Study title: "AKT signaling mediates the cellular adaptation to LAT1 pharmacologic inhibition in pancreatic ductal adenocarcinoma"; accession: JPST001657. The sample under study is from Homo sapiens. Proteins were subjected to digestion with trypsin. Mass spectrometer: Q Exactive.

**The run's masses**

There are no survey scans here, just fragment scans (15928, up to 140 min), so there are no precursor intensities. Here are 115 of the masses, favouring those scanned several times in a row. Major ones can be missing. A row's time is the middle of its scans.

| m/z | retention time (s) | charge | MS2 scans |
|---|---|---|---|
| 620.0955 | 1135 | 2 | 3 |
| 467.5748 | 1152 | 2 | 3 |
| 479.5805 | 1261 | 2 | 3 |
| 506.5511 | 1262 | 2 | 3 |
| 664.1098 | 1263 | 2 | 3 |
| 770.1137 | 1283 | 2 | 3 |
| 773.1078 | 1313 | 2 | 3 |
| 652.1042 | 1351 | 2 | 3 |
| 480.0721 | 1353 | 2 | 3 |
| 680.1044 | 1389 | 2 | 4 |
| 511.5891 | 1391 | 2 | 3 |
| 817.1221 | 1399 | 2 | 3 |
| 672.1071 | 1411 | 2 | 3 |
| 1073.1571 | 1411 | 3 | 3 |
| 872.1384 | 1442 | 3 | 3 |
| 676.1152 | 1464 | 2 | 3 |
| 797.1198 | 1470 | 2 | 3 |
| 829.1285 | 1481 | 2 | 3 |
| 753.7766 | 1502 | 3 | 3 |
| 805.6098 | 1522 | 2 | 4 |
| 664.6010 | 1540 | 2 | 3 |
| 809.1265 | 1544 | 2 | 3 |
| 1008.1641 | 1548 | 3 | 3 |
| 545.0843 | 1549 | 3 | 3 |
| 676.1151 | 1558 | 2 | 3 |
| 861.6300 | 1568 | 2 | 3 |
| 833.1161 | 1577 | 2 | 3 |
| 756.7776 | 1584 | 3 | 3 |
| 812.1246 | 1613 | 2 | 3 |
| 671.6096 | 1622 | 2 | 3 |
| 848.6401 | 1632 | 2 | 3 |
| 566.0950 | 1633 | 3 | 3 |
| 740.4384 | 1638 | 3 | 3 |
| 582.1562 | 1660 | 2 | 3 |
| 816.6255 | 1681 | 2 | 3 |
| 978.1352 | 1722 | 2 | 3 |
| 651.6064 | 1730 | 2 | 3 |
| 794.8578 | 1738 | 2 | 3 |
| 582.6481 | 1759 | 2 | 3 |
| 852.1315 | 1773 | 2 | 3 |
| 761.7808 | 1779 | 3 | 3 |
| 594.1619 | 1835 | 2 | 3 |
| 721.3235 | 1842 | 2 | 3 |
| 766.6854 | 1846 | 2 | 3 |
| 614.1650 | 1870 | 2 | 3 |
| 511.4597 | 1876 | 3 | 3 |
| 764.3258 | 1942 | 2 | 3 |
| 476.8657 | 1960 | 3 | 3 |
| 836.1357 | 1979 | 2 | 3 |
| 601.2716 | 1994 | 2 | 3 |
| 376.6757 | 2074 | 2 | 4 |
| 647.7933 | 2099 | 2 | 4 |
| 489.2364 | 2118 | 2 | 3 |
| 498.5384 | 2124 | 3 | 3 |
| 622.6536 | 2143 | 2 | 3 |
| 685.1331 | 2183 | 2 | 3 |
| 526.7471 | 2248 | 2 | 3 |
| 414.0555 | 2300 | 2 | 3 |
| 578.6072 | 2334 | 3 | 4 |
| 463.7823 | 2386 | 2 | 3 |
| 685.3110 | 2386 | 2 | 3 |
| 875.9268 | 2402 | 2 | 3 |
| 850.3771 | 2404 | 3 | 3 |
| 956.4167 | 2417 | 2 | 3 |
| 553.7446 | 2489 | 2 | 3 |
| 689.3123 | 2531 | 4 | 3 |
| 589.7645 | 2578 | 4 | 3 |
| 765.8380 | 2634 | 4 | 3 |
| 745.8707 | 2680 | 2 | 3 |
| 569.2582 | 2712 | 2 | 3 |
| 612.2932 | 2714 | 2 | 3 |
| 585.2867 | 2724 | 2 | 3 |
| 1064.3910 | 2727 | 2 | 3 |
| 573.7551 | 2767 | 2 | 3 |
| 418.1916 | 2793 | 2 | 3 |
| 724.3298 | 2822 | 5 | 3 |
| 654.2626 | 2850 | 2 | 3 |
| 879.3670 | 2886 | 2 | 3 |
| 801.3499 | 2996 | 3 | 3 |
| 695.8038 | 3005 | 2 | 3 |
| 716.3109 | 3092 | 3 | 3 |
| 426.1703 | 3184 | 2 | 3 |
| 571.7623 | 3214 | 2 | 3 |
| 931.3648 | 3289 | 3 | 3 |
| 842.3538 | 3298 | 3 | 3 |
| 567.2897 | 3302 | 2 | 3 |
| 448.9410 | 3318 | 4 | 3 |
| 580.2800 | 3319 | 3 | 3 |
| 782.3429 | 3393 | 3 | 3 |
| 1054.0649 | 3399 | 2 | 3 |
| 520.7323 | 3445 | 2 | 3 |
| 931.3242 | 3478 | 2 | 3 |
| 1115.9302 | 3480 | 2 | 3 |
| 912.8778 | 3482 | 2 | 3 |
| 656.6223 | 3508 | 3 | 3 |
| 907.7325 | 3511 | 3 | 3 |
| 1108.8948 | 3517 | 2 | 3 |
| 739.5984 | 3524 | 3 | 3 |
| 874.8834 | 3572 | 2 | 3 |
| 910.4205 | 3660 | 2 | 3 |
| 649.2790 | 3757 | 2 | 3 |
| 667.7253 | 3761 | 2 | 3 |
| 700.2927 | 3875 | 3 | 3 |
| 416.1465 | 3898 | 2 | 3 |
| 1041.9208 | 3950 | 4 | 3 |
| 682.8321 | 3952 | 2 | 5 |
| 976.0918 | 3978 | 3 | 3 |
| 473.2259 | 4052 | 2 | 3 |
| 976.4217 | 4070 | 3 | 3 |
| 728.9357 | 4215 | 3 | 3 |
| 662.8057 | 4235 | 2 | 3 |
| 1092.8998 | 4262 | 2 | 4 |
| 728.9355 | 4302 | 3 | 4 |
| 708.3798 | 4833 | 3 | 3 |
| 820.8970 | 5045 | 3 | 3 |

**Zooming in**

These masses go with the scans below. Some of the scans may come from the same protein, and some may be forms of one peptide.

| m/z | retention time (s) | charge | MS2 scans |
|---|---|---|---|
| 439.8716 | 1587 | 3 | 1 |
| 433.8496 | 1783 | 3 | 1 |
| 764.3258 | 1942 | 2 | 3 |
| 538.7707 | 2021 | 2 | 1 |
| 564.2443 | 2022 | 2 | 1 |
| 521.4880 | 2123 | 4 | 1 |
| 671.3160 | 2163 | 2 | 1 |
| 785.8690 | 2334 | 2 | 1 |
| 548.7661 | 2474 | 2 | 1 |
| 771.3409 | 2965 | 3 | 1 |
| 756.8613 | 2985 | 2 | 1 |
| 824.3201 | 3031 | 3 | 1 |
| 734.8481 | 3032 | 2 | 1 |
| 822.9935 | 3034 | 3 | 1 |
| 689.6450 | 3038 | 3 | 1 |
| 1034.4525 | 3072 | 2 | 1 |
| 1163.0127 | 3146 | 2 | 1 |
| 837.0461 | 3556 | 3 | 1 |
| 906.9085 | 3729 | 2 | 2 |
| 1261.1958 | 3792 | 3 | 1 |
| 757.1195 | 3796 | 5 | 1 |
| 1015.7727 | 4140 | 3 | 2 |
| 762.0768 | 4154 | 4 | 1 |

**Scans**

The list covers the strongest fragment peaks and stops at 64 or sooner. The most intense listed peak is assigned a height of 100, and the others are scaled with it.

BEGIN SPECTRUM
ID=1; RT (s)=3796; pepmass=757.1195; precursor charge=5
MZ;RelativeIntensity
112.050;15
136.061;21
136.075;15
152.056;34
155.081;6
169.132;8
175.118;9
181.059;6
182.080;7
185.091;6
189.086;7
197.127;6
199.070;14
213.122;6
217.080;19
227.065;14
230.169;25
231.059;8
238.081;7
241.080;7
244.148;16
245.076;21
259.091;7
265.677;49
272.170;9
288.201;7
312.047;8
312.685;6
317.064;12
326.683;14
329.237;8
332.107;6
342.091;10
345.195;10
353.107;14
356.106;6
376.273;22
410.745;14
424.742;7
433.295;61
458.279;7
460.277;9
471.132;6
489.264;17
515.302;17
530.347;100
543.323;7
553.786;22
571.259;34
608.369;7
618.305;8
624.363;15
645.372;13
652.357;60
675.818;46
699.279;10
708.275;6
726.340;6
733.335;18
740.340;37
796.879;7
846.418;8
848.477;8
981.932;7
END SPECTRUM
Proposed peptides:
* [TMT6plex]-DLGHPVEEEDELES[Phospho]GDQEDEDDESEDPGK[TMT6plex]	very likely
* [TMT6plex]-DLGHPVEEEDELESGDQEDEDDES[Phospho]EDPGK[TMT6plex]	long shot
Localization is not certain.
Assigned peaks under the best match: 155.081 (internal PG), 169.132 (internal PV-CO), 189.086 (internal ES-CO), 197.127 (internal PV), 199.070 (internal ES-H2O), 217.080 (internal ES), 227.065 (internal ED-H2O), 230.169 (whole tag), 231.059 (internal DD), 241.080 (internal EE-H2O), 245.076 (internal ED), 259.091 (internal EE), 265.677 (y3++), 326.683 (b4++), 332.107 (internal DES), 345.195 (b1), 376.273 (y1), 424.742 (b6++), 433.295 (y2), 458.279 (b2), 489.264 (b7++), 515.302 (b3), 530.347 (y3), 553.786 (b8++), 618.305 (b9++), 624.363 (a4), 645.372 (y4), 652.357 (b4), 675.818 (b10++), 699.279 (internal PVEEED), 740.340 (b11++), 796.879 (b12++), 848.477 (b6), 981.932 (b16-H3PO4++)

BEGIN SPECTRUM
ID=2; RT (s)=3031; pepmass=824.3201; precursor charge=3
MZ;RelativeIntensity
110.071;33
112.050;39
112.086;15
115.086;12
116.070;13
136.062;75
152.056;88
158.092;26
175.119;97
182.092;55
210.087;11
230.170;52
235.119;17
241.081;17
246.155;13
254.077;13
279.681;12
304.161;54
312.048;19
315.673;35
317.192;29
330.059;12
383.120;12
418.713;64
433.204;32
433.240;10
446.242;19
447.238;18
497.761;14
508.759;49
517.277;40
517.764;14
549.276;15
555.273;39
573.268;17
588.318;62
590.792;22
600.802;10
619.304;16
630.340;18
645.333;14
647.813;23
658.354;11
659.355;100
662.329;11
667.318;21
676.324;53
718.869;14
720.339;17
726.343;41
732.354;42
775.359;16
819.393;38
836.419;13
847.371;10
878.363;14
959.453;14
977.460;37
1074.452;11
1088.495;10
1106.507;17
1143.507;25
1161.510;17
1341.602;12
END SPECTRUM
Proposed peptides:
* [TMT6plex]-ERDHS[Phospho]PT[Phospho]PSVFNS[Phospho]DEER	toss-up
* [TMT6plex]-ERDHS[Phospho]PTPS[Phospho]VFNS[Phospho]DEER	long shot
Localization is not certain.
Assigned peaks under the best match: 110.071 (imm. H), 112.086 (imm. R-NH3), 158.092 (y1-NH3), 175.119 (y1), 230.170 (whole tag), 304.161 (y2), 315.673 (b3++), 418.713 (b5-H3PO4++), 433.204 (y3), 630.340 (b3), 836.419 (b5-H3PO4), 878.363 (y7-H3PO4), 1161.510 (y10-H3PO4)

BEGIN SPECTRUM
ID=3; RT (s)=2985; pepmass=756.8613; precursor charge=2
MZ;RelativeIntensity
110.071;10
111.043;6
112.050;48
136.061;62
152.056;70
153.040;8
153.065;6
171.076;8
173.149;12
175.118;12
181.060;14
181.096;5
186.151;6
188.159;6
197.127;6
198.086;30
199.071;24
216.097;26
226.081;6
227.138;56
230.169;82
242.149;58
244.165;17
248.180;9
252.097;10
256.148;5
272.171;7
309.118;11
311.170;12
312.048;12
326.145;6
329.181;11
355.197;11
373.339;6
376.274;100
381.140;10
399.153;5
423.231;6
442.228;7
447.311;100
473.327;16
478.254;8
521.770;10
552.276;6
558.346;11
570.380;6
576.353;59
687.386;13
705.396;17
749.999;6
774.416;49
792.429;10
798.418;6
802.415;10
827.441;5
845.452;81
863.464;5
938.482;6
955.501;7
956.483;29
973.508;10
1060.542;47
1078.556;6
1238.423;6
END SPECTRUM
Proposed peptides:
* [Acetyl]-ALQSQAS[Phospho]EEAK[TMT6plex]	near certain
Assigned peaks: 198.086 (internal QS-H2O), 216.097 (internal QS), 227.138 (b2), 230.169 (whole tag), 242.149 (internal LQ), 311.170 (internal LQS-H2O), 329.181 (internal LQS), 355.197 (b3), 376.274 (y1), 423.231 (y6-H3PO4++), 442.228 (b4), 447.311 (y2), 552.276 (b5-H2O), 558.346 (y3-H2O), 576.353 (y3), 687.386 (y4-H2O), 705.396 (y4), 774.416 (y5-H3PO4), 845.452 (y6-H3PO4), 973.508 (y7-H3PO4), 1060.542 (y8-H3PO4)

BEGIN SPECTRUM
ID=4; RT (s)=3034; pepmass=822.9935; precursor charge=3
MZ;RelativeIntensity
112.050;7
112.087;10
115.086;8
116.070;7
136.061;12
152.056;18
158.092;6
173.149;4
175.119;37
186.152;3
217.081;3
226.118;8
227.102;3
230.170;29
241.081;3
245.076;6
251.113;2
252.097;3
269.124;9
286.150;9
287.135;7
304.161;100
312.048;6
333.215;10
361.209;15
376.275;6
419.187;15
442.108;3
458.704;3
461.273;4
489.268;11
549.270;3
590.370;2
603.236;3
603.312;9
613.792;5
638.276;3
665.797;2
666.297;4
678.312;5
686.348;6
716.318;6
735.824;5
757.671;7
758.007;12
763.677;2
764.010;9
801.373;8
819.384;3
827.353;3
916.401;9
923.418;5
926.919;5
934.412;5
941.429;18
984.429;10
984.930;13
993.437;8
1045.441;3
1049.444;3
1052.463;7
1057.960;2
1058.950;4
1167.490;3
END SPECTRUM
Proposed peptides:
* [TMT6plex]-MQNT[Phospho]DDEERPQLS[Phospho]DDER	near certain
Assigned peaks: 112.087 (imm. R-NH3), 158.092 (y1-NH3), 175.119 (y1), 217.081 (internal DE-CO), 226.118 (internal PQ), 230.170 (whole tag), 245.076 (internal DE), 286.150 (y2-H2O), 287.135 (y2-NH3), 304.161 (y2), 333.215 (a1), 361.209 (b1), 419.187 (y3), 461.273 (a2), 489.268 (b2), 549.270 (y9-H3PO4++), 603.236 (y5-H3PO4), 603.312 (b3), 613.792 (y10-H3PO4++), 665.797 (b9-H3PO4++), 666.297 (b9-H3PO4++ iso1), 678.312 (y11-H3PO4++), 686.348 (b4-H3PO4), 716.318 (y6-H3PO4), 735.824 (y12-H3PO4++), 801.373 (b5-H3PO4), 916.401 (b6-H3PO4), 941.429 (y8-H3PO4), 1045.441 (b7-H3PO4)

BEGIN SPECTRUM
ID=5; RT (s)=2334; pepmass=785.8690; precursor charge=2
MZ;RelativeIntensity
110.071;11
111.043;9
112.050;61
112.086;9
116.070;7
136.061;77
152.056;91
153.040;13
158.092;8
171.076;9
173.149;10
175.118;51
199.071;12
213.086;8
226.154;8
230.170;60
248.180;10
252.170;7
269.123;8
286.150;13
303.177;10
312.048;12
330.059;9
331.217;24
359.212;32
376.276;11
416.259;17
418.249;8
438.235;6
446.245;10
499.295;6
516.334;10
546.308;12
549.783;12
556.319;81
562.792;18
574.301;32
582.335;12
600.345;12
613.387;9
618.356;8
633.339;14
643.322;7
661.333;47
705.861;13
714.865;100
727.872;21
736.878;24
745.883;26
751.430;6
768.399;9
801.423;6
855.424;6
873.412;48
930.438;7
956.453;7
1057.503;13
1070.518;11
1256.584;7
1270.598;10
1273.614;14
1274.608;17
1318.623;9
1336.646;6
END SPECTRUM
Proposed peptides:
* [TMT6plex]-ESQSPDTT[Phospho]IQR	very likely
* [TMT6plex]-ESQSPDT[Phospho]TIQR	long shot
Localization is not certain.
Assigned peaks under the best match: 112.086 (imm. R-NH3), 158.092 (y1-NH3), 175.118 (y1), 230.170 (whole tag), 286.150 (y2-NH3), 303.177 (y2), 331.217 (a1), 359.212 (b1), 416.259 (y3), 418.249 (a2), 446.245 (b2), 499.295 (y4-H3PO4), 546.308 (a3), 574.301 (b3), 600.345 (y5-H3PO4), 633.339 (a4), 643.322 (b4-H2O), 661.333 (b4), 736.878 (precursor-H3PO4++), 873.412 (b6), 956.453 (b7-H2O), 1057.503 (b8-H3PO4)

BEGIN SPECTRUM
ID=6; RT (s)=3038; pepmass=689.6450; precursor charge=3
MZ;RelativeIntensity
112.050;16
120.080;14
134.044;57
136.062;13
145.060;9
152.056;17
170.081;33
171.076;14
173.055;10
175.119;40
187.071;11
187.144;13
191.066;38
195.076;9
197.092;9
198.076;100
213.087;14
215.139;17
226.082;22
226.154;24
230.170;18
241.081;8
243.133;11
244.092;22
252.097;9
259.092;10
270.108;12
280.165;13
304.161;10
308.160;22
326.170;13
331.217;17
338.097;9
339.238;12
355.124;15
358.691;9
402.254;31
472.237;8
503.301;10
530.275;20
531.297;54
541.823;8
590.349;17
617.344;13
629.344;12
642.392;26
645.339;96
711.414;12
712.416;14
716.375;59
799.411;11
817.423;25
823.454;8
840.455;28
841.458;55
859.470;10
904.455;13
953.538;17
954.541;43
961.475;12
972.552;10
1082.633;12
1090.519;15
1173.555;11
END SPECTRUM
Proposed peptides:
* [TMT6plex]-TAENATSGETLEENEAGD	near certain
Assigned peaks: 134.044 (y1), 173.055 (y2-H2O), 191.066 (y2), 230.170 (whole tag), 244.092 (y3-H2O), 331.217 (b1), 402.254 (b2), 503.301 (a3), 531.297 (b3), 617.344 (a4), 645.339 (b4), 716.375 (b5), 799.411 (b6-H2O), 817.423 (b6), 904.455 (b7), 961.475 (b8), 1090.519 (b9), 1173.555 (b10-H2O)

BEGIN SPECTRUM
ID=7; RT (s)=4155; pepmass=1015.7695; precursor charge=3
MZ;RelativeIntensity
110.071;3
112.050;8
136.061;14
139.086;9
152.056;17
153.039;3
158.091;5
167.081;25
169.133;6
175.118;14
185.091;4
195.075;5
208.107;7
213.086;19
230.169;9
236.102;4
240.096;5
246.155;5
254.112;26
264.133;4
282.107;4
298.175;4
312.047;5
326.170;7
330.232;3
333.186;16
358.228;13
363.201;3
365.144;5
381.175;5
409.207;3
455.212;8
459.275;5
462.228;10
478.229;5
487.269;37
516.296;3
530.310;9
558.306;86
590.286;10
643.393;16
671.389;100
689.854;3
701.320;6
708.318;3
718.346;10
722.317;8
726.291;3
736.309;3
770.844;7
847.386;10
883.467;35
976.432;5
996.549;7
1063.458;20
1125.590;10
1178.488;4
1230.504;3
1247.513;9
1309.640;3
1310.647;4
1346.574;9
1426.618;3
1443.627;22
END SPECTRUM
Proposed peptides:
* [TMT6plex]-QEAIPDLEDS[Phospho]PPVS[Phospho]DSEEQQESAR	near certain
Assigned peaks: 158.091 (y1-NH3), 175.118 (y1), 185.091 (internal PD-CO), 213.086 (internal PD), 230.169 (whole tag), 246.155 (y2), 326.170 (internal IPD), 330.232 (a1), 333.186 (y3), 358.228 (b1), 455.212 (internal PDLE), 459.275 (a2), 462.228 (y4), 487.269 (b2), 530.310 (a3), 558.306 (b3), 590.286 (y5), 643.393 (a4), 671.389 (b4), 701.320 (y6-NH3), 718.346 (y6), 722.317 (y13-H3PO4++), 770.844 (y14-H3PO4++), 847.386 (y7), 883.467 (b6), 976.432 (y8), 996.549 (b7), 1063.458 (y9), 1125.590 (b8), 1178.488 (y10), 1247.513 (y11-H3PO4), 1309.640 (b10-H3PO4), 1310.647 (b10-H3PO4 iso1), 1346.574 (y12-H3PO4), 1443.627 (y13-H3PO4)

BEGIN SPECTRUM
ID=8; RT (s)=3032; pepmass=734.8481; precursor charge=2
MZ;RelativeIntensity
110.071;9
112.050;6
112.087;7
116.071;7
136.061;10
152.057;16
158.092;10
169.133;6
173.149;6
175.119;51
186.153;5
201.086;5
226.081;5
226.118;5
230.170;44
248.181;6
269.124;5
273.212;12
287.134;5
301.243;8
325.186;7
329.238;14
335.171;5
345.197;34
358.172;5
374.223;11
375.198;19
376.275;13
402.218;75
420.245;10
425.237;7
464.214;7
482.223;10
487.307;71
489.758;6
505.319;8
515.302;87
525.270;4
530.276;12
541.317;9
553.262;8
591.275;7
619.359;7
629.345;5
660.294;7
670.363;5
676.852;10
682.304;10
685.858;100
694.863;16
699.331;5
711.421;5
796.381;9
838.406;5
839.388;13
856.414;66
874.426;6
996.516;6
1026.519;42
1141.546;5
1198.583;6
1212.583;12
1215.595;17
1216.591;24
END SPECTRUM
Proposed peptides:
* [TMT6plex]-DGIPVS[Phospho]SEAER	near certain
Assigned peaks: 112.087 (imm. R-NH3), 158.092 (y1-NH3), 175.119 (y1), 201.086 (internal EA), 230.170 (whole tag), 287.134 (y2-NH3), 345.197 (b1), 358.172 (y3-NH3), 374.223 (a2), 375.198 (y3), 402.218 (b2), 487.307 (a3), 515.302 (b3), 591.275 (y5), 660.294 (y6-H3PO4), 685.858 (precursor-H3PO4++), 711.421 (b5), 856.414 (y8-H3PO4), 996.516 (b8-H3PO4), 1026.519 (y10-H3PO4)

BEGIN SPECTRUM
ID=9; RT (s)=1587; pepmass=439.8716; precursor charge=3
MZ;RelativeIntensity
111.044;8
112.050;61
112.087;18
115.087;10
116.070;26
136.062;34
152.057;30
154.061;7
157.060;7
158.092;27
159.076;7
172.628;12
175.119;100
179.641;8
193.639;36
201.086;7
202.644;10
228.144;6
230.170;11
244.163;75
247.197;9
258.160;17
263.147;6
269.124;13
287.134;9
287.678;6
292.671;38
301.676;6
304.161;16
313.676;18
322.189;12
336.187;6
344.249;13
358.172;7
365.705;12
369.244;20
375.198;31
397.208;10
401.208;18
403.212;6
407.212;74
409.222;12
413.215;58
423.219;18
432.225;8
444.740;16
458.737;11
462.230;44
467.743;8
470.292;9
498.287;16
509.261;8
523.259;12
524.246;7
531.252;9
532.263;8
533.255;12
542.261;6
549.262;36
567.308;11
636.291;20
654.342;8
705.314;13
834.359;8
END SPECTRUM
Proposed peptides:
* [TMT6plex]-RES[Phospho]SSSAER	very likely
Assigned peaks: 112.087 (imm. R-NH3), 158.092 (y1-NH3), 159.076 (internal SA), 175.119 (y1), 193.639 (b1++), 201.086 (internal AE), 230.170 (whole tag), 258.160 (b2++), 287.134 (y2-NH3), 292.671 (b3-H3PO4++), 304.161 (y2), 336.187 (b4-H3PO4++), 358.172 (y3-NH3), 375.198 (y3), 407.212 (precursor-H3PO4+++), 423.219 (b6-H3PO4++), 458.737 (b7-H3PO4++), 462.230 (y4), 498.287 (b2-NH3), 523.259 (b8-H3PO4++), 531.252 (y5-H2O), 549.262 (y5), 636.291 (y6), 705.314 (y7-H3PO4), 834.359 (y8-H3PO4)

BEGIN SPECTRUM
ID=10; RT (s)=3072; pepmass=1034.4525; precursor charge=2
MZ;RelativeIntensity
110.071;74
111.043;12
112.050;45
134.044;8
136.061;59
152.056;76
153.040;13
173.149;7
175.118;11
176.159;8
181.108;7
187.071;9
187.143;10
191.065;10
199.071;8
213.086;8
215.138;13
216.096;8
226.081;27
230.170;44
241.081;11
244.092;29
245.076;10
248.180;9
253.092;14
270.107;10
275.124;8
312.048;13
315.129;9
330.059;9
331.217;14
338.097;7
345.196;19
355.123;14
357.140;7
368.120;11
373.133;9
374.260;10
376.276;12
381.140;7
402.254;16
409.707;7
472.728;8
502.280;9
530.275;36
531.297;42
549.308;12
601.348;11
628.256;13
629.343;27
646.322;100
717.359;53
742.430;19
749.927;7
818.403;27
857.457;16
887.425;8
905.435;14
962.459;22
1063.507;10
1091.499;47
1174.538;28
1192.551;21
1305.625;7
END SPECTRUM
Compared with scan 6, the neutral mass is about 0.98 Da heavier. The peaks in common include scan 6's b1, b2, b3, y1 and y2. Shifted by that mass: that scan's b4 to 646.322, b5 to 717.359, b6 to 818.403, b7 to 905.435, b8 to 962.459.
Proposed peptides:
* [TMT6plex]-TAEN[Deamidated]ATSGETLEENEAGD	near certain
Assigned peaks: 134.044 (y1), 191.065 (y2), 230.170 (whole tag), 244.092 (y3-H2O), 315.129 (internal NEA), 331.217 (b1), 373.133 (y4-H2O), 374.260 (a2), 402.254 (b2), 531.297 (b3), 646.322 (b4), 717.359 (b5), 818.403 (b6), 887.425 (b7-H2O), 905.435 (b7), 962.459 (b8), 1063.507 (a9), 1091.499 (b9), 1174.538 (b10-H2O), 1192.551 (b10), 1305.625 (b11)

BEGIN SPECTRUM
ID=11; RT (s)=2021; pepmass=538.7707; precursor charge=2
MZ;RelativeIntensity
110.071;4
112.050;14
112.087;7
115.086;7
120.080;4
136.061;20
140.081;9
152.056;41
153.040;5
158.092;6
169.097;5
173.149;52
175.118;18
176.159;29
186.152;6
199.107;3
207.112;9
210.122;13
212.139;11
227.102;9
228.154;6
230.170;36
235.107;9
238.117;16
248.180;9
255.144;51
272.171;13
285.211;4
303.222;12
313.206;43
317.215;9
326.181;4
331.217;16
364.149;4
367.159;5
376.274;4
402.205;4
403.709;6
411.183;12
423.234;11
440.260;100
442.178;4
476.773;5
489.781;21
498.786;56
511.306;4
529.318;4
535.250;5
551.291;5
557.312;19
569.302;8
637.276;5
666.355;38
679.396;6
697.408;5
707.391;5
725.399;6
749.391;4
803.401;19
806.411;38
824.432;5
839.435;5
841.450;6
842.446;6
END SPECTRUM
Proposed peptides:
* [TMT6plex]-T[Phospho]PEPAPR	near certain
Assigned peaks: 112.087 (imm. R-NH3), 158.092 (y1-NH3), 175.118 (y1), 230.170 (whole tag), 255.144 (y2-NH3), 272.171 (y2), 326.181 (y3-NH3), 411.183 (b1), 423.234 (y4-NH3), 440.260 (y4), 489.781 (precursor-H3PO4++), 551.291 (y5-H2O), 569.302 (y5), 637.276 (b3), 666.355 (y6), 707.391 (b5-H3PO4)

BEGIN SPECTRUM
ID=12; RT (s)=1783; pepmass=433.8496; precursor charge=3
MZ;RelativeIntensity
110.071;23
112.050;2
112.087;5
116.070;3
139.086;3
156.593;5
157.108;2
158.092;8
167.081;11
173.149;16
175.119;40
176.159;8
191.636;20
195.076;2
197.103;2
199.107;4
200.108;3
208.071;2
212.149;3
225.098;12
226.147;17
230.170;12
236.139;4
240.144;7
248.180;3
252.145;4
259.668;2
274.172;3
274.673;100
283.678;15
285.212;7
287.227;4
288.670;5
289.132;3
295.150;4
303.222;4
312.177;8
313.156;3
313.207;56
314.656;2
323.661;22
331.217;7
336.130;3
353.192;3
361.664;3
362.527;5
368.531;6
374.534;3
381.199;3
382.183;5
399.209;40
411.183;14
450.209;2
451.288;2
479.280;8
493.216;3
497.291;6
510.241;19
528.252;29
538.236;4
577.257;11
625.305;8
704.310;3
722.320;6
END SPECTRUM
Proposed peptides:
* [TMT6plex]-T[Phospho]PS[Phospho]PESHR	near certain
Assigned peaks: 110.071 (imm. H), 112.087 (imm. R-NH3), 156.593 (y2++), 157.108 (y1-H2O), 158.092 (y1-NH3), 175.119 (y1), 200.108 (y3++), 230.170 (whole tag), 295.150 (y2-NH3), 312.177 (y2), 313.156 (y5++), 381.199 (y3-H2O), 382.183 (y3-NH3), 399.209 (y3), 411.183 (b1), 510.241 (y4-H2O), 528.252 (y4), 577.257 (b3-H3PO4), 625.305 (y5)

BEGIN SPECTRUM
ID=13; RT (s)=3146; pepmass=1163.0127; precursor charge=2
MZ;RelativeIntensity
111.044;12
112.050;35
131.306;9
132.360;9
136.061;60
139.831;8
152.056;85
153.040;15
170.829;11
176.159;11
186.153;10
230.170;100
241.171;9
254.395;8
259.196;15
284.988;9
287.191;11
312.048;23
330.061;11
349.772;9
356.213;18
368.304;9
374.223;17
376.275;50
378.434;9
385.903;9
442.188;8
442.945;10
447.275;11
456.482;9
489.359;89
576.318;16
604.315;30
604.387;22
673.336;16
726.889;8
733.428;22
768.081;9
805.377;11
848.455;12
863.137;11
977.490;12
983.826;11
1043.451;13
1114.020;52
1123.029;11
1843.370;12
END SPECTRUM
Proposed peptides:
* [TMT6plex]-GSTES[Phospho]C[Carbamidomethyl]NTTTEDEDLK[TMT6plex]	likely
* [TMT6plex]-GSTESC[Carbamidomethyl]NT[Phospho]TTEDEDLK[TMT6plex]	long shot
Localization is not certain.
Assigned peaks under the best match: 230.170 (whole tag), 259.196 (a1), 287.191 (b1), 356.213 (b2-H2O), 374.223 (b2), 376.275 (y1), 447.275 (a3), 489.359 (y2), 576.318 (a4), 604.315 (b4), 604.387 (y3), 673.336 (b5-H3PO4), 733.428 (y4), 848.455 (y5), 977.490 (y6), 1114.020 (precursor-H3PO4++)

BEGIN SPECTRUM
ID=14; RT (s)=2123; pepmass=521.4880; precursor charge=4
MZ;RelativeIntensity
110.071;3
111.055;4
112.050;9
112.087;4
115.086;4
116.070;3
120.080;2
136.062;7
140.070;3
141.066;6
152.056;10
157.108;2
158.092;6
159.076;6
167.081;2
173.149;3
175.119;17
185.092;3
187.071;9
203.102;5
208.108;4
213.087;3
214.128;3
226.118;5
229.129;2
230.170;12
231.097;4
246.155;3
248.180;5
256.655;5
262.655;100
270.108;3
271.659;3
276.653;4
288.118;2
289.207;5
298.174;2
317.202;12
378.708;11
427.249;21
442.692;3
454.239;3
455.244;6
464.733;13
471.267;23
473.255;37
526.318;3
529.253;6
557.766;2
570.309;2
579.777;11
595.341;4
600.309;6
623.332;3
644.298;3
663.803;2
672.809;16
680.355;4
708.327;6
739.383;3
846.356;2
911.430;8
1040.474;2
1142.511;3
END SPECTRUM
Proposed peptides:
* [TMT6plex]-SSS[Phospho]PAGETEGDREPQAR	likely
* [TMT6plex]-SS[Phospho]SPAGETEGDREPQAR	long shot
Localization is not certain.
Assigned peaks under the best match: 112.087 (imm. R-NH3), 157.108 (y1-H2O), 158.092 (y1-NH3), 159.076 (internal GE-CO), 175.119 (y1), 187.071 (internal GE), 203.102 (internal ET-CO), 213.087 (internal ET-H2O), 226.118 (internal PQ), 229.129 (y2-NH3), 230.170 (whole tag), 231.097 (internal ET), 246.155 (y2), 270.108 (internal GET-H2O), 288.118 (internal GET), 289.207 (a1), 317.202 (b1), 378.708 (y6++), 454.239 (y4-NH3), 464.733 (y8++), 471.267 (y4), 473.255 (b3-H3PO4), 529.253 (y9++), 570.309 (b4-H3PO4), 579.777 (y10++), 600.309 (y5), 644.298 (y11++), 663.803 (y12-H2O++), 672.809 (y12++), 708.327 (y13++), 739.383 (y6-NH3), 846.356 (b14-H2O++), 911.430 (y8-NH3), 1040.474 (y9-NH3)

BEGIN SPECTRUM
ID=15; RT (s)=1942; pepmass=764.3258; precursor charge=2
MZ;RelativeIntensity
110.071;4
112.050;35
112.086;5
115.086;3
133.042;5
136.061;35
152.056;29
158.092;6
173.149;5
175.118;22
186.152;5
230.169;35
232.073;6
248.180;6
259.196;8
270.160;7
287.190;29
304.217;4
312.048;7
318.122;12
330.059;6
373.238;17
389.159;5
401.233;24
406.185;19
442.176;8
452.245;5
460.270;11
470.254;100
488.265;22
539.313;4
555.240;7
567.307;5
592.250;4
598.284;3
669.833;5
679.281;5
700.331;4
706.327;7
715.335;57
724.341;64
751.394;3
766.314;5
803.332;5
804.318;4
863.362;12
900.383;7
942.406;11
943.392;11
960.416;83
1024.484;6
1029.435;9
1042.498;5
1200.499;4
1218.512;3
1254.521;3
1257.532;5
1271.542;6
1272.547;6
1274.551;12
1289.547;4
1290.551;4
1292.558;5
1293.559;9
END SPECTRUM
Proposed peptides:
* [TMT6plex]-GNS[Phospho]PPSSGEAC[Carbamidomethyl]R	near certain
Assigned peaks: 112.086 (imm. R-NH3), 133.042 (imm. C(cam)), 158.092 (y1-NH3), 175.118 (y1), 230.169 (whole tag), 232.073 (internal AC[Carbamidomethyl]), 259.196 (a1), 287.190 (b1), 318.122 (y2-NH3), 373.238 (a2), 389.159 (y3-NH3), 401.233 (b2), 406.185 (y3), 470.254 (b3-H3PO4), 555.240 (internal PPSSGE), 567.307 (b4-H3PO4), 592.250 (y5), 679.281 (y6), 715.335 (precursor-H3PO4++), 751.394 (b6-H3PO4), 766.314 (y7), 863.362 (y8), 942.406 (y9-H2O), 943.392 (y9-NH3), 960.416 (y9), 1024.484 (b9-H3PO4), 1029.435 (y10-H3PO4)

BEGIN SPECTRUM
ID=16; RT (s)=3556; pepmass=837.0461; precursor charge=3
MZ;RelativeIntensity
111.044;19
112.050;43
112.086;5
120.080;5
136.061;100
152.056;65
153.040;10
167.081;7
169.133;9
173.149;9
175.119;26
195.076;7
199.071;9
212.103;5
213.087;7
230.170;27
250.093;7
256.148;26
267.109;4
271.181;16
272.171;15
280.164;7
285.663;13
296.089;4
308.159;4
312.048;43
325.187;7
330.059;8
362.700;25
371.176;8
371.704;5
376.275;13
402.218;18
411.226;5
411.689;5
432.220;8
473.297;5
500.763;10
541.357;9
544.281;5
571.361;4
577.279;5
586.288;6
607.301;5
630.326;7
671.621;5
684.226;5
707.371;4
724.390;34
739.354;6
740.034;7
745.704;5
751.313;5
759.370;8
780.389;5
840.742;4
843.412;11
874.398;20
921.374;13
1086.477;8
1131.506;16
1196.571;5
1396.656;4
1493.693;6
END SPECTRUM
Proposed peptides:
* [TMT6plex]-GDVEEDET[Phospho]IPDSEQDIRPR	likely
* [TMT6plex]-GDVEEDETIPDS[Phospho]EQDIRPR	long shot
Localization is not certain.
Assigned peaks under the best match: 112.086 (imm. R-NH3), 175.119 (y1), 230.170 (whole tag), 271.181 (y4++), 272.171 (y2), 402.218 (b2), 473.297 (a3), 500.763 (y8++), 541.357 (y4), 630.326 (b4), 759.370 (b5), 874.398 (b6), 1086.477 (b8-H3PO4)

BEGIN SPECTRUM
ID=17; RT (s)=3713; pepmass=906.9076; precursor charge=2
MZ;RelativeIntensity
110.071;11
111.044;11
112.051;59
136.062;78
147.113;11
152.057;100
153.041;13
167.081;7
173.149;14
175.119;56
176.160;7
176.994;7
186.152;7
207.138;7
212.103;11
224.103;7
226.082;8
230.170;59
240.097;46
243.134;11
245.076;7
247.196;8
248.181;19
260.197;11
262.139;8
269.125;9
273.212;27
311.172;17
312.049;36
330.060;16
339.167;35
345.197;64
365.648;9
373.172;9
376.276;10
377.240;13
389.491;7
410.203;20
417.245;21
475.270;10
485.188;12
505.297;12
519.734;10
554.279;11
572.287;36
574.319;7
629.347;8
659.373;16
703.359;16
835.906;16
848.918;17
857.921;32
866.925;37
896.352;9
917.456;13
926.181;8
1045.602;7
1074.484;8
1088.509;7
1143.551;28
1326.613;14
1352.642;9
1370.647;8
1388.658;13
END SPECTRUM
Proposed peptides:
* [TMT6plex]-DGTS[Phospho]PEEEIEIER	very likely
* [TMT6plex]-DGT[Phospho]SPEEEIEIER	long shot
Localization is not certain.
Assigned peaks under the best match: 175.119 (y1), 230.170 (whole tag), 345.197 (b1), 417.245 (y3), 475.270 (a3), 485.188 (internal PEEE), 659.373 (y5), 857.921 (precursor-H3PO4++), 896.352 (b6), 917.456 (y7), 1143.551 (y9), 1370.647 (y12-H3PO4)

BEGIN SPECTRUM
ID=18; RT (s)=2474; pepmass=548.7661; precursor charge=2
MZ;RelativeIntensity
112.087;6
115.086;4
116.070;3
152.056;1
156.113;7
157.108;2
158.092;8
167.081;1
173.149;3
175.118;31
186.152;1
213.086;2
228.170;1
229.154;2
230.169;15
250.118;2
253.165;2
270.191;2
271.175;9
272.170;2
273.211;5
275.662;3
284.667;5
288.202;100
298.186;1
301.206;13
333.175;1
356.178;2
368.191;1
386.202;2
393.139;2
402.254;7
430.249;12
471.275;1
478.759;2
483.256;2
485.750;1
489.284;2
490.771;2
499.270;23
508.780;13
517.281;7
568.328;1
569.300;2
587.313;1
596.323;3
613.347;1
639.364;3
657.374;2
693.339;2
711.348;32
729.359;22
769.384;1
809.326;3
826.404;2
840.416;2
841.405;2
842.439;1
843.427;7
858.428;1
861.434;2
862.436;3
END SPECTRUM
Proposed peptides:
* [TMT6plex]-AES[Phospho]PDLR	near certain
Assigned peaks: 112.087 (imm. R-NH3), 157.108 (y1-H2O), 158.092 (y1-NH3), 175.118 (y1), 213.086 (internal PD), 230.169 (whole tag), 270.191 (y2-H2O), 271.175 (y2-NH3), 273.211 (a1), 288.202 (y2), 301.206 (b1), 386.202 (y3-NH3), 402.254 (a2), 430.249 (b2), 483.256 (y4-NH3), 499.270 (b3-H3PO4), 569.300 (y5-H3PO4), 596.323 (b4-H3PO4), 711.348 (b5-H3PO4), 809.326 (b5)

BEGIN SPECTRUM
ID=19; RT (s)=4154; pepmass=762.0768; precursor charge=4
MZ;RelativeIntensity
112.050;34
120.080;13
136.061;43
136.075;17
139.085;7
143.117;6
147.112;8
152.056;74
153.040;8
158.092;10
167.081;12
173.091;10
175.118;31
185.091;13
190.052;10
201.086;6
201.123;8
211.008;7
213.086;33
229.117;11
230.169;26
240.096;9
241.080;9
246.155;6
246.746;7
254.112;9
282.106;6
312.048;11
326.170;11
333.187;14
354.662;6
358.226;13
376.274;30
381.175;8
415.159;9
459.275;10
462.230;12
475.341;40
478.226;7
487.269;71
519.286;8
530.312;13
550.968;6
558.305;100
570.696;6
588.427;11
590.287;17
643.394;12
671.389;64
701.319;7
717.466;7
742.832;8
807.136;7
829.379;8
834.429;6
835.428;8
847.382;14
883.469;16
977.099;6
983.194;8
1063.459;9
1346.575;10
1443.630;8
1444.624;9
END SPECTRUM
Same neutral mass as scan 7, at another charge and at about the same time. Recurring here: scan 7's b6, y1, y2, y3, y4, y5, y7 and y9.
Proposed peptides:
* [TMT6plex]-QEAIPDLEDS[Phospho]PPVS[Phospho]DSEEQQESAR	very likely
Assigned peaks: 158.092 (y1-NH3), 173.091 (internal EA-CO), 175.118 (y1), 185.091 (internal PD-CO), 201.086 (internal EA), 201.123 (internal DL-CO), 213.086 (internal PD), 229.117 (internal DL), 230.169 (whole tag), 246.155 (y2), 326.170 (internal IPD), 333.187 (y3), 358.226 (b1), 459.275 (a2), 462.230 (y4), 487.269 (b2), 530.312 (a3), 558.305 (b3), 590.287 (y5), 643.394 (a4), 671.389 (b4), 701.319 (y6-NH3), 829.379 (y7-H2O), 847.382 (y7), 883.469 (b6), 1063.459 (y9), 1346.575 (y12-H3PO4), 1443.630 (y13-H3PO4), 1444.624 (y13-H3PO4 iso1)

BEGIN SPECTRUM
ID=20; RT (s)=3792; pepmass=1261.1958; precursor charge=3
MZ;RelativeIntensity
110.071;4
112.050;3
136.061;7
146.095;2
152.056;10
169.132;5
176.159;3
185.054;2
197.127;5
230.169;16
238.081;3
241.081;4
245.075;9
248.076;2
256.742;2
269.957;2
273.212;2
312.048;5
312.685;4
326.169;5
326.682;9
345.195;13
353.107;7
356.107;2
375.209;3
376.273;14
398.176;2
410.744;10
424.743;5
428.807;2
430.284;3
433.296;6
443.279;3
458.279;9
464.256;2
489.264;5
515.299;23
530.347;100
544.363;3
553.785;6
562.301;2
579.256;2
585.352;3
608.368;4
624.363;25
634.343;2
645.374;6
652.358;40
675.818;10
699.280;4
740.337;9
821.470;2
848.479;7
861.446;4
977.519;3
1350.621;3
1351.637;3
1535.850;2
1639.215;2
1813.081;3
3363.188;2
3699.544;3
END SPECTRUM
Same neutral mass as scan 1, at another charge and at about the same time. The peaks in common include that scan's b7++, b8++, b10++, b11++, y1, y2, y3 and y4.
Proposed peptides:
* [TMT6plex]-DLGHPVEEEDELES[Phospho]GDQEDEDDESEDPGK[TMT6plex]	very likely
Assigned peaks: 110.071 (imm. H), 169.132 (internal PV-CO), 197.127 (internal PV), 230.169 (whole tag), 245.075 (internal ED), 326.169 (internal PVE), 326.682 (b4++), 345.195 (b1), 375.209 (b5++), 376.273 (y1), 424.743 (b6++), 430.284 (a2), 433.296 (y2), 458.279 (b2), 489.264 (b7++), 515.299 (b3), 530.347 (y3), 553.785 (b8++), 624.363 (a4), 634.343 (b4-H2O), 645.374 (y4), 652.358 (b4), 675.818 (b10++), 699.280 (internal PVEEED), 740.337 (b11++), 848.479 (b6), 861.446 (y6), 977.519 (b7), 1350.621 (b10)

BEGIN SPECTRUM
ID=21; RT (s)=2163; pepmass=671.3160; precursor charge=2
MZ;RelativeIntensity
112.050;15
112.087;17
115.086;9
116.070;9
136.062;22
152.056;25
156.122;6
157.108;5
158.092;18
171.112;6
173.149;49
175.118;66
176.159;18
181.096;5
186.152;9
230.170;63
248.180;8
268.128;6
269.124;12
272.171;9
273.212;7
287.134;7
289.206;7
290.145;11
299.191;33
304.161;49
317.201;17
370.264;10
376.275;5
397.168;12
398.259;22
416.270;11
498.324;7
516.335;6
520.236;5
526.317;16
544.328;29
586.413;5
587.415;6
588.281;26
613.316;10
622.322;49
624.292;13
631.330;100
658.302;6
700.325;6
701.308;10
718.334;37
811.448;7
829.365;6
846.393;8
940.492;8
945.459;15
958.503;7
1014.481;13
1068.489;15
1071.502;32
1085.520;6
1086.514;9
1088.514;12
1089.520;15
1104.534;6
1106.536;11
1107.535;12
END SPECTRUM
Proposed peptides:
* [TMT6plex]-S[Phospho]VQPTSEER	near certain
Assigned peaks: 112.087 (imm. R-NH3), 157.108 (y1-H2O), 158.092 (y1-NH3), 175.118 (y1), 230.170 (whole tag), 287.134 (y2-NH3), 304.161 (y2), 397.168 (b1), 398.259 (b2-H3PO4), 520.236 (y4), 526.317 (b3-H3PO4), 622.322 (precursor-H3PO4++), 624.292 (b3), 700.325 (y6-H2O), 701.308 (y6-NH3), 718.334 (y6), 811.448 (b6-H3PO4), 829.365 (y7-NH3), 846.393 (y7), 940.492 (b7-H3PO4), 945.459 (y8)

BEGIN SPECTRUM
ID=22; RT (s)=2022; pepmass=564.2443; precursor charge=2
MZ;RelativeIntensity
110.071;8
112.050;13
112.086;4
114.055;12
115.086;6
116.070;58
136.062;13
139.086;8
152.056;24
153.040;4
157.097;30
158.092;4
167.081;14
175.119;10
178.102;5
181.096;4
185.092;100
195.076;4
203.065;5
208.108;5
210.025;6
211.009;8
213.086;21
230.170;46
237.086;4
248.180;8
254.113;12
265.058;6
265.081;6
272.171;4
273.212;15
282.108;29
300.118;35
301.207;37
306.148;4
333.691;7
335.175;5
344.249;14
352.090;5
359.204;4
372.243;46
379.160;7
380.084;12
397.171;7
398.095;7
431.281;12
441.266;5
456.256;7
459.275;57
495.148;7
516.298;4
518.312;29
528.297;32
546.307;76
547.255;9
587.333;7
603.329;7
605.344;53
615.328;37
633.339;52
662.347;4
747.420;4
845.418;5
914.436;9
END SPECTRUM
Proposed peptides:
* [TMT6plex]-AASSSPDS[Phospho]P	near certain
Assigned peaks: 116.070 (y1), 185.092 (y2-H3PO4), 213.086 (internal PD), 230.170 (whole tag), 265.058 (y2-H2O), 273.212 (a1), 300.118 (y3-H3PO4), 301.207 (b1), 344.249 (a2), 372.243 (b2), 380.084 (y3-H2O), 397.171 (y4-H3PO4), 398.095 (y3), 431.281 (a3), 441.266 (b3-H2O), 459.275 (b3), 495.148 (y4), 518.312 (a4), 528.297 (b4-H2O), 546.307 (b4), 605.344 (a5), 615.328 (b5-H2O), 633.339 (b5), 845.418 (b7), 914.436 (b8-H3PO4)

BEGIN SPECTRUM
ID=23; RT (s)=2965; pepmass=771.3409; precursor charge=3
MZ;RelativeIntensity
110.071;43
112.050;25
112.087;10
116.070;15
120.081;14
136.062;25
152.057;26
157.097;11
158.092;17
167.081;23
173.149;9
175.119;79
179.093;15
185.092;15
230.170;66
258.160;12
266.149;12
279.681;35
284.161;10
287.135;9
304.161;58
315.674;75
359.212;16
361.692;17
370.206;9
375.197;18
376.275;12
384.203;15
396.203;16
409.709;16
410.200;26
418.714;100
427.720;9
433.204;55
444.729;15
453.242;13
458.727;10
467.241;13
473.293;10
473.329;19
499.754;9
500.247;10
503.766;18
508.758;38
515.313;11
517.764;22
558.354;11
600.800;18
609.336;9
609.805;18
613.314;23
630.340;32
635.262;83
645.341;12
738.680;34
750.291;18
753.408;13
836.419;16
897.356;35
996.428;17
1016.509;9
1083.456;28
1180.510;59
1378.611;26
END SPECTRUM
Proposed peptides:
* [TMT6plex]-ERDHS[Phospho]PTPSVFNSDEER selected as M+1	very likely
Assigned peaks: 110.071 (imm. H), 112.087 (imm. R-NH3), 120.081 (imm. F), 157.097 (internal PS-CO), 158.092 (y1-NH3), 167.081 (internal PS-H2O), 175.119 (y1), 185.092 (internal PS), 230.170 (whole tag), 258.160 (b2++), 266.149 (internal PSV-H2O), 284.161 (internal PSV), 287.135 (y2-NH3), 304.161 (y2), 315.674 (b3++), 359.212 (b1), 375.197 (b4-H2O++), 384.203 (b4++), 418.714 (b5-H3PO4++), 433.204 (y3), 467.241 (b6-H3PO4++), 515.313 (b2), 517.764 (b7-H3PO4++), 609.805 (b9-H3PO4++), 613.314 (b3-NH3), 630.340 (b3), 635.262 (y5), 836.419 (b5-H3PO4)

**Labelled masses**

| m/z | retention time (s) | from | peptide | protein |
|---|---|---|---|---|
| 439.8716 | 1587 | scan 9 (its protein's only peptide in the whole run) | [TMT6plex]-RES[Phospho]SSSAER | TNS3 (rests on one peptide) |
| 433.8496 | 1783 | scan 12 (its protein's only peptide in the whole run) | [TMT6plex]-T[Phospho]PS[Phospho]PESHR | MAP1S (rests on one peptide) |
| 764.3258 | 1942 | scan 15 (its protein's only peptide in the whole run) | [TMT6plex]-GNS[Phospho]PPSSGEAC[Carbamidomethyl]R | NAA10 (rests on one peptide) |
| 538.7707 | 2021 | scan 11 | [TMT6plex]-T[Phospho]PEPAPR | SEPTIN9 (or a close relative) |
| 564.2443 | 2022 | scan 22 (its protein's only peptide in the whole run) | [TMT6plex]-AASSSPDS[Phospho]P | FAM133B (rests on one peptide) |
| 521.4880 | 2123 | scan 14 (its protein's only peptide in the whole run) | [TMT6plex]-SSS[Phospho]PAGETEGDREPQAR (site uncertain) | DIDO1 (rests on one peptide) |
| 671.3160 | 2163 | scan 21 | [TMT6plex]-S[Phospho]VQPTSEER | SEPTIN9 |
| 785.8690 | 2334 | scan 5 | [TMT6plex]-ESQSPDTT[Phospho]IQR (site uncertain) | TNPO1 |
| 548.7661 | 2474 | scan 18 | [TMT6plex]-AES[Phospho]PDLR | FIP1L1 |
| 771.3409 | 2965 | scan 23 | [TMT6plex]-ERDHS[Phospho]PTPSVFNSDEER selected as M+1 | FIP1L1 |
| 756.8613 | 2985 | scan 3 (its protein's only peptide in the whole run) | [Acetyl]-ALQSQAS[Phospho]EEAK[TMT6plex] | SLC16A2 (rests on one peptide) |
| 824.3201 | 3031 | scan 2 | [TMT6plex]-ERDHS[Phospho]PT[Phospho]PSVFNS[Phospho]DEER (uncertain) | FIP1L1, if the peptide is right |
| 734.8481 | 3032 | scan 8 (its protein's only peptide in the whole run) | [TMT6plex]-DGIPVS[Phospho]SEAER | ERGIC3 (rests on one peptide) |
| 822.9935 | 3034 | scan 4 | [TMT6plex]-MQNT[Phospho]DDEERPQLS[Phospho]DDER | LEO1 |
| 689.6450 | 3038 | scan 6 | [TMT6plex]-TAENATSGETLEENEAGD | PA2G4 |
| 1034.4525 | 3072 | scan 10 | [TMT6plex]-TAEN[Deamidated]ATSGETLEENEAGD | PA2G4 |
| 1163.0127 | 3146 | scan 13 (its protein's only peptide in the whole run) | [TMT6plex]-GSTES[Phospho]C[Carbamidomethyl]NTTTEDEDLK[TMT6plex] (site uncertain) | CAMK2G (rests on one peptide) |
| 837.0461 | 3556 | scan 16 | [TMT6plex]-GDVEEDET[Phospho]IPDSEQDIRPR (site uncertain) | TNPO1 |
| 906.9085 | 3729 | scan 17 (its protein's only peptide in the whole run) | [TMT6plex]-DGTS[Phospho]PEEEIEIER (site uncertain) | ESF1 (rests on one peptide) |
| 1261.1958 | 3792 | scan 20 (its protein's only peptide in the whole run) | [TMT6plex]-DLGHPVEEEDELES[Phospho]GDQEDEDDESEDPGK[TMT6plex] | USO1 (rests on one peptide) |
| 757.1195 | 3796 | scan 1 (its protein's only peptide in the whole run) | [TMT6plex]-DLGHPVEEEDELES[Phospho]GDQEDEDDESEDPGK[TMT6plex] (site uncertain) | USO1 (rests on one peptide) |
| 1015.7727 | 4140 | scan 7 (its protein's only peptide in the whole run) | [TMT6plex]-QEAIPDLEDS[Phospho]PPVS[Phospho]DSEEQQESAR | DIDO1 (rests on one peptide) |
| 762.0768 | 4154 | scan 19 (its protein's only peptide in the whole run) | [TMT6plex]-QEAIPDLEDS[Phospho]PPVS[Phospho]DSEEQQESAR | DIDO1 (rests on one peptide) |

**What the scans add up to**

- Scans 5 and 16: 2 peptides of Transportin-1 (TNPO1, Q92973). These scans cover residues 29-39 and 328-346 of its 898 residues.
- Scans 7, 14 and 19: 2 peptides of Death-inducer obliterator 1 (DIDO1, Q9BTC0). These scans cover residues 796-819 and 1712-1728 of its 2240 residues.
- Scans 11 and 21: 2 peptides of Septin-9 (SEPTIN9, Q9UHD8). These scans cover residues 142-148 and 327-335 of its 586 residues. 1 of the peptides could also come from a close relative.
- Scans 18 and 23: 2 peptides of Pre-mRNA 3'-end-processing factor FIP1 (FIP1L1, Q6UN15). These scans cover residues 302-308 and 488-504 of its 594 residues. Scan 2 may belong here too.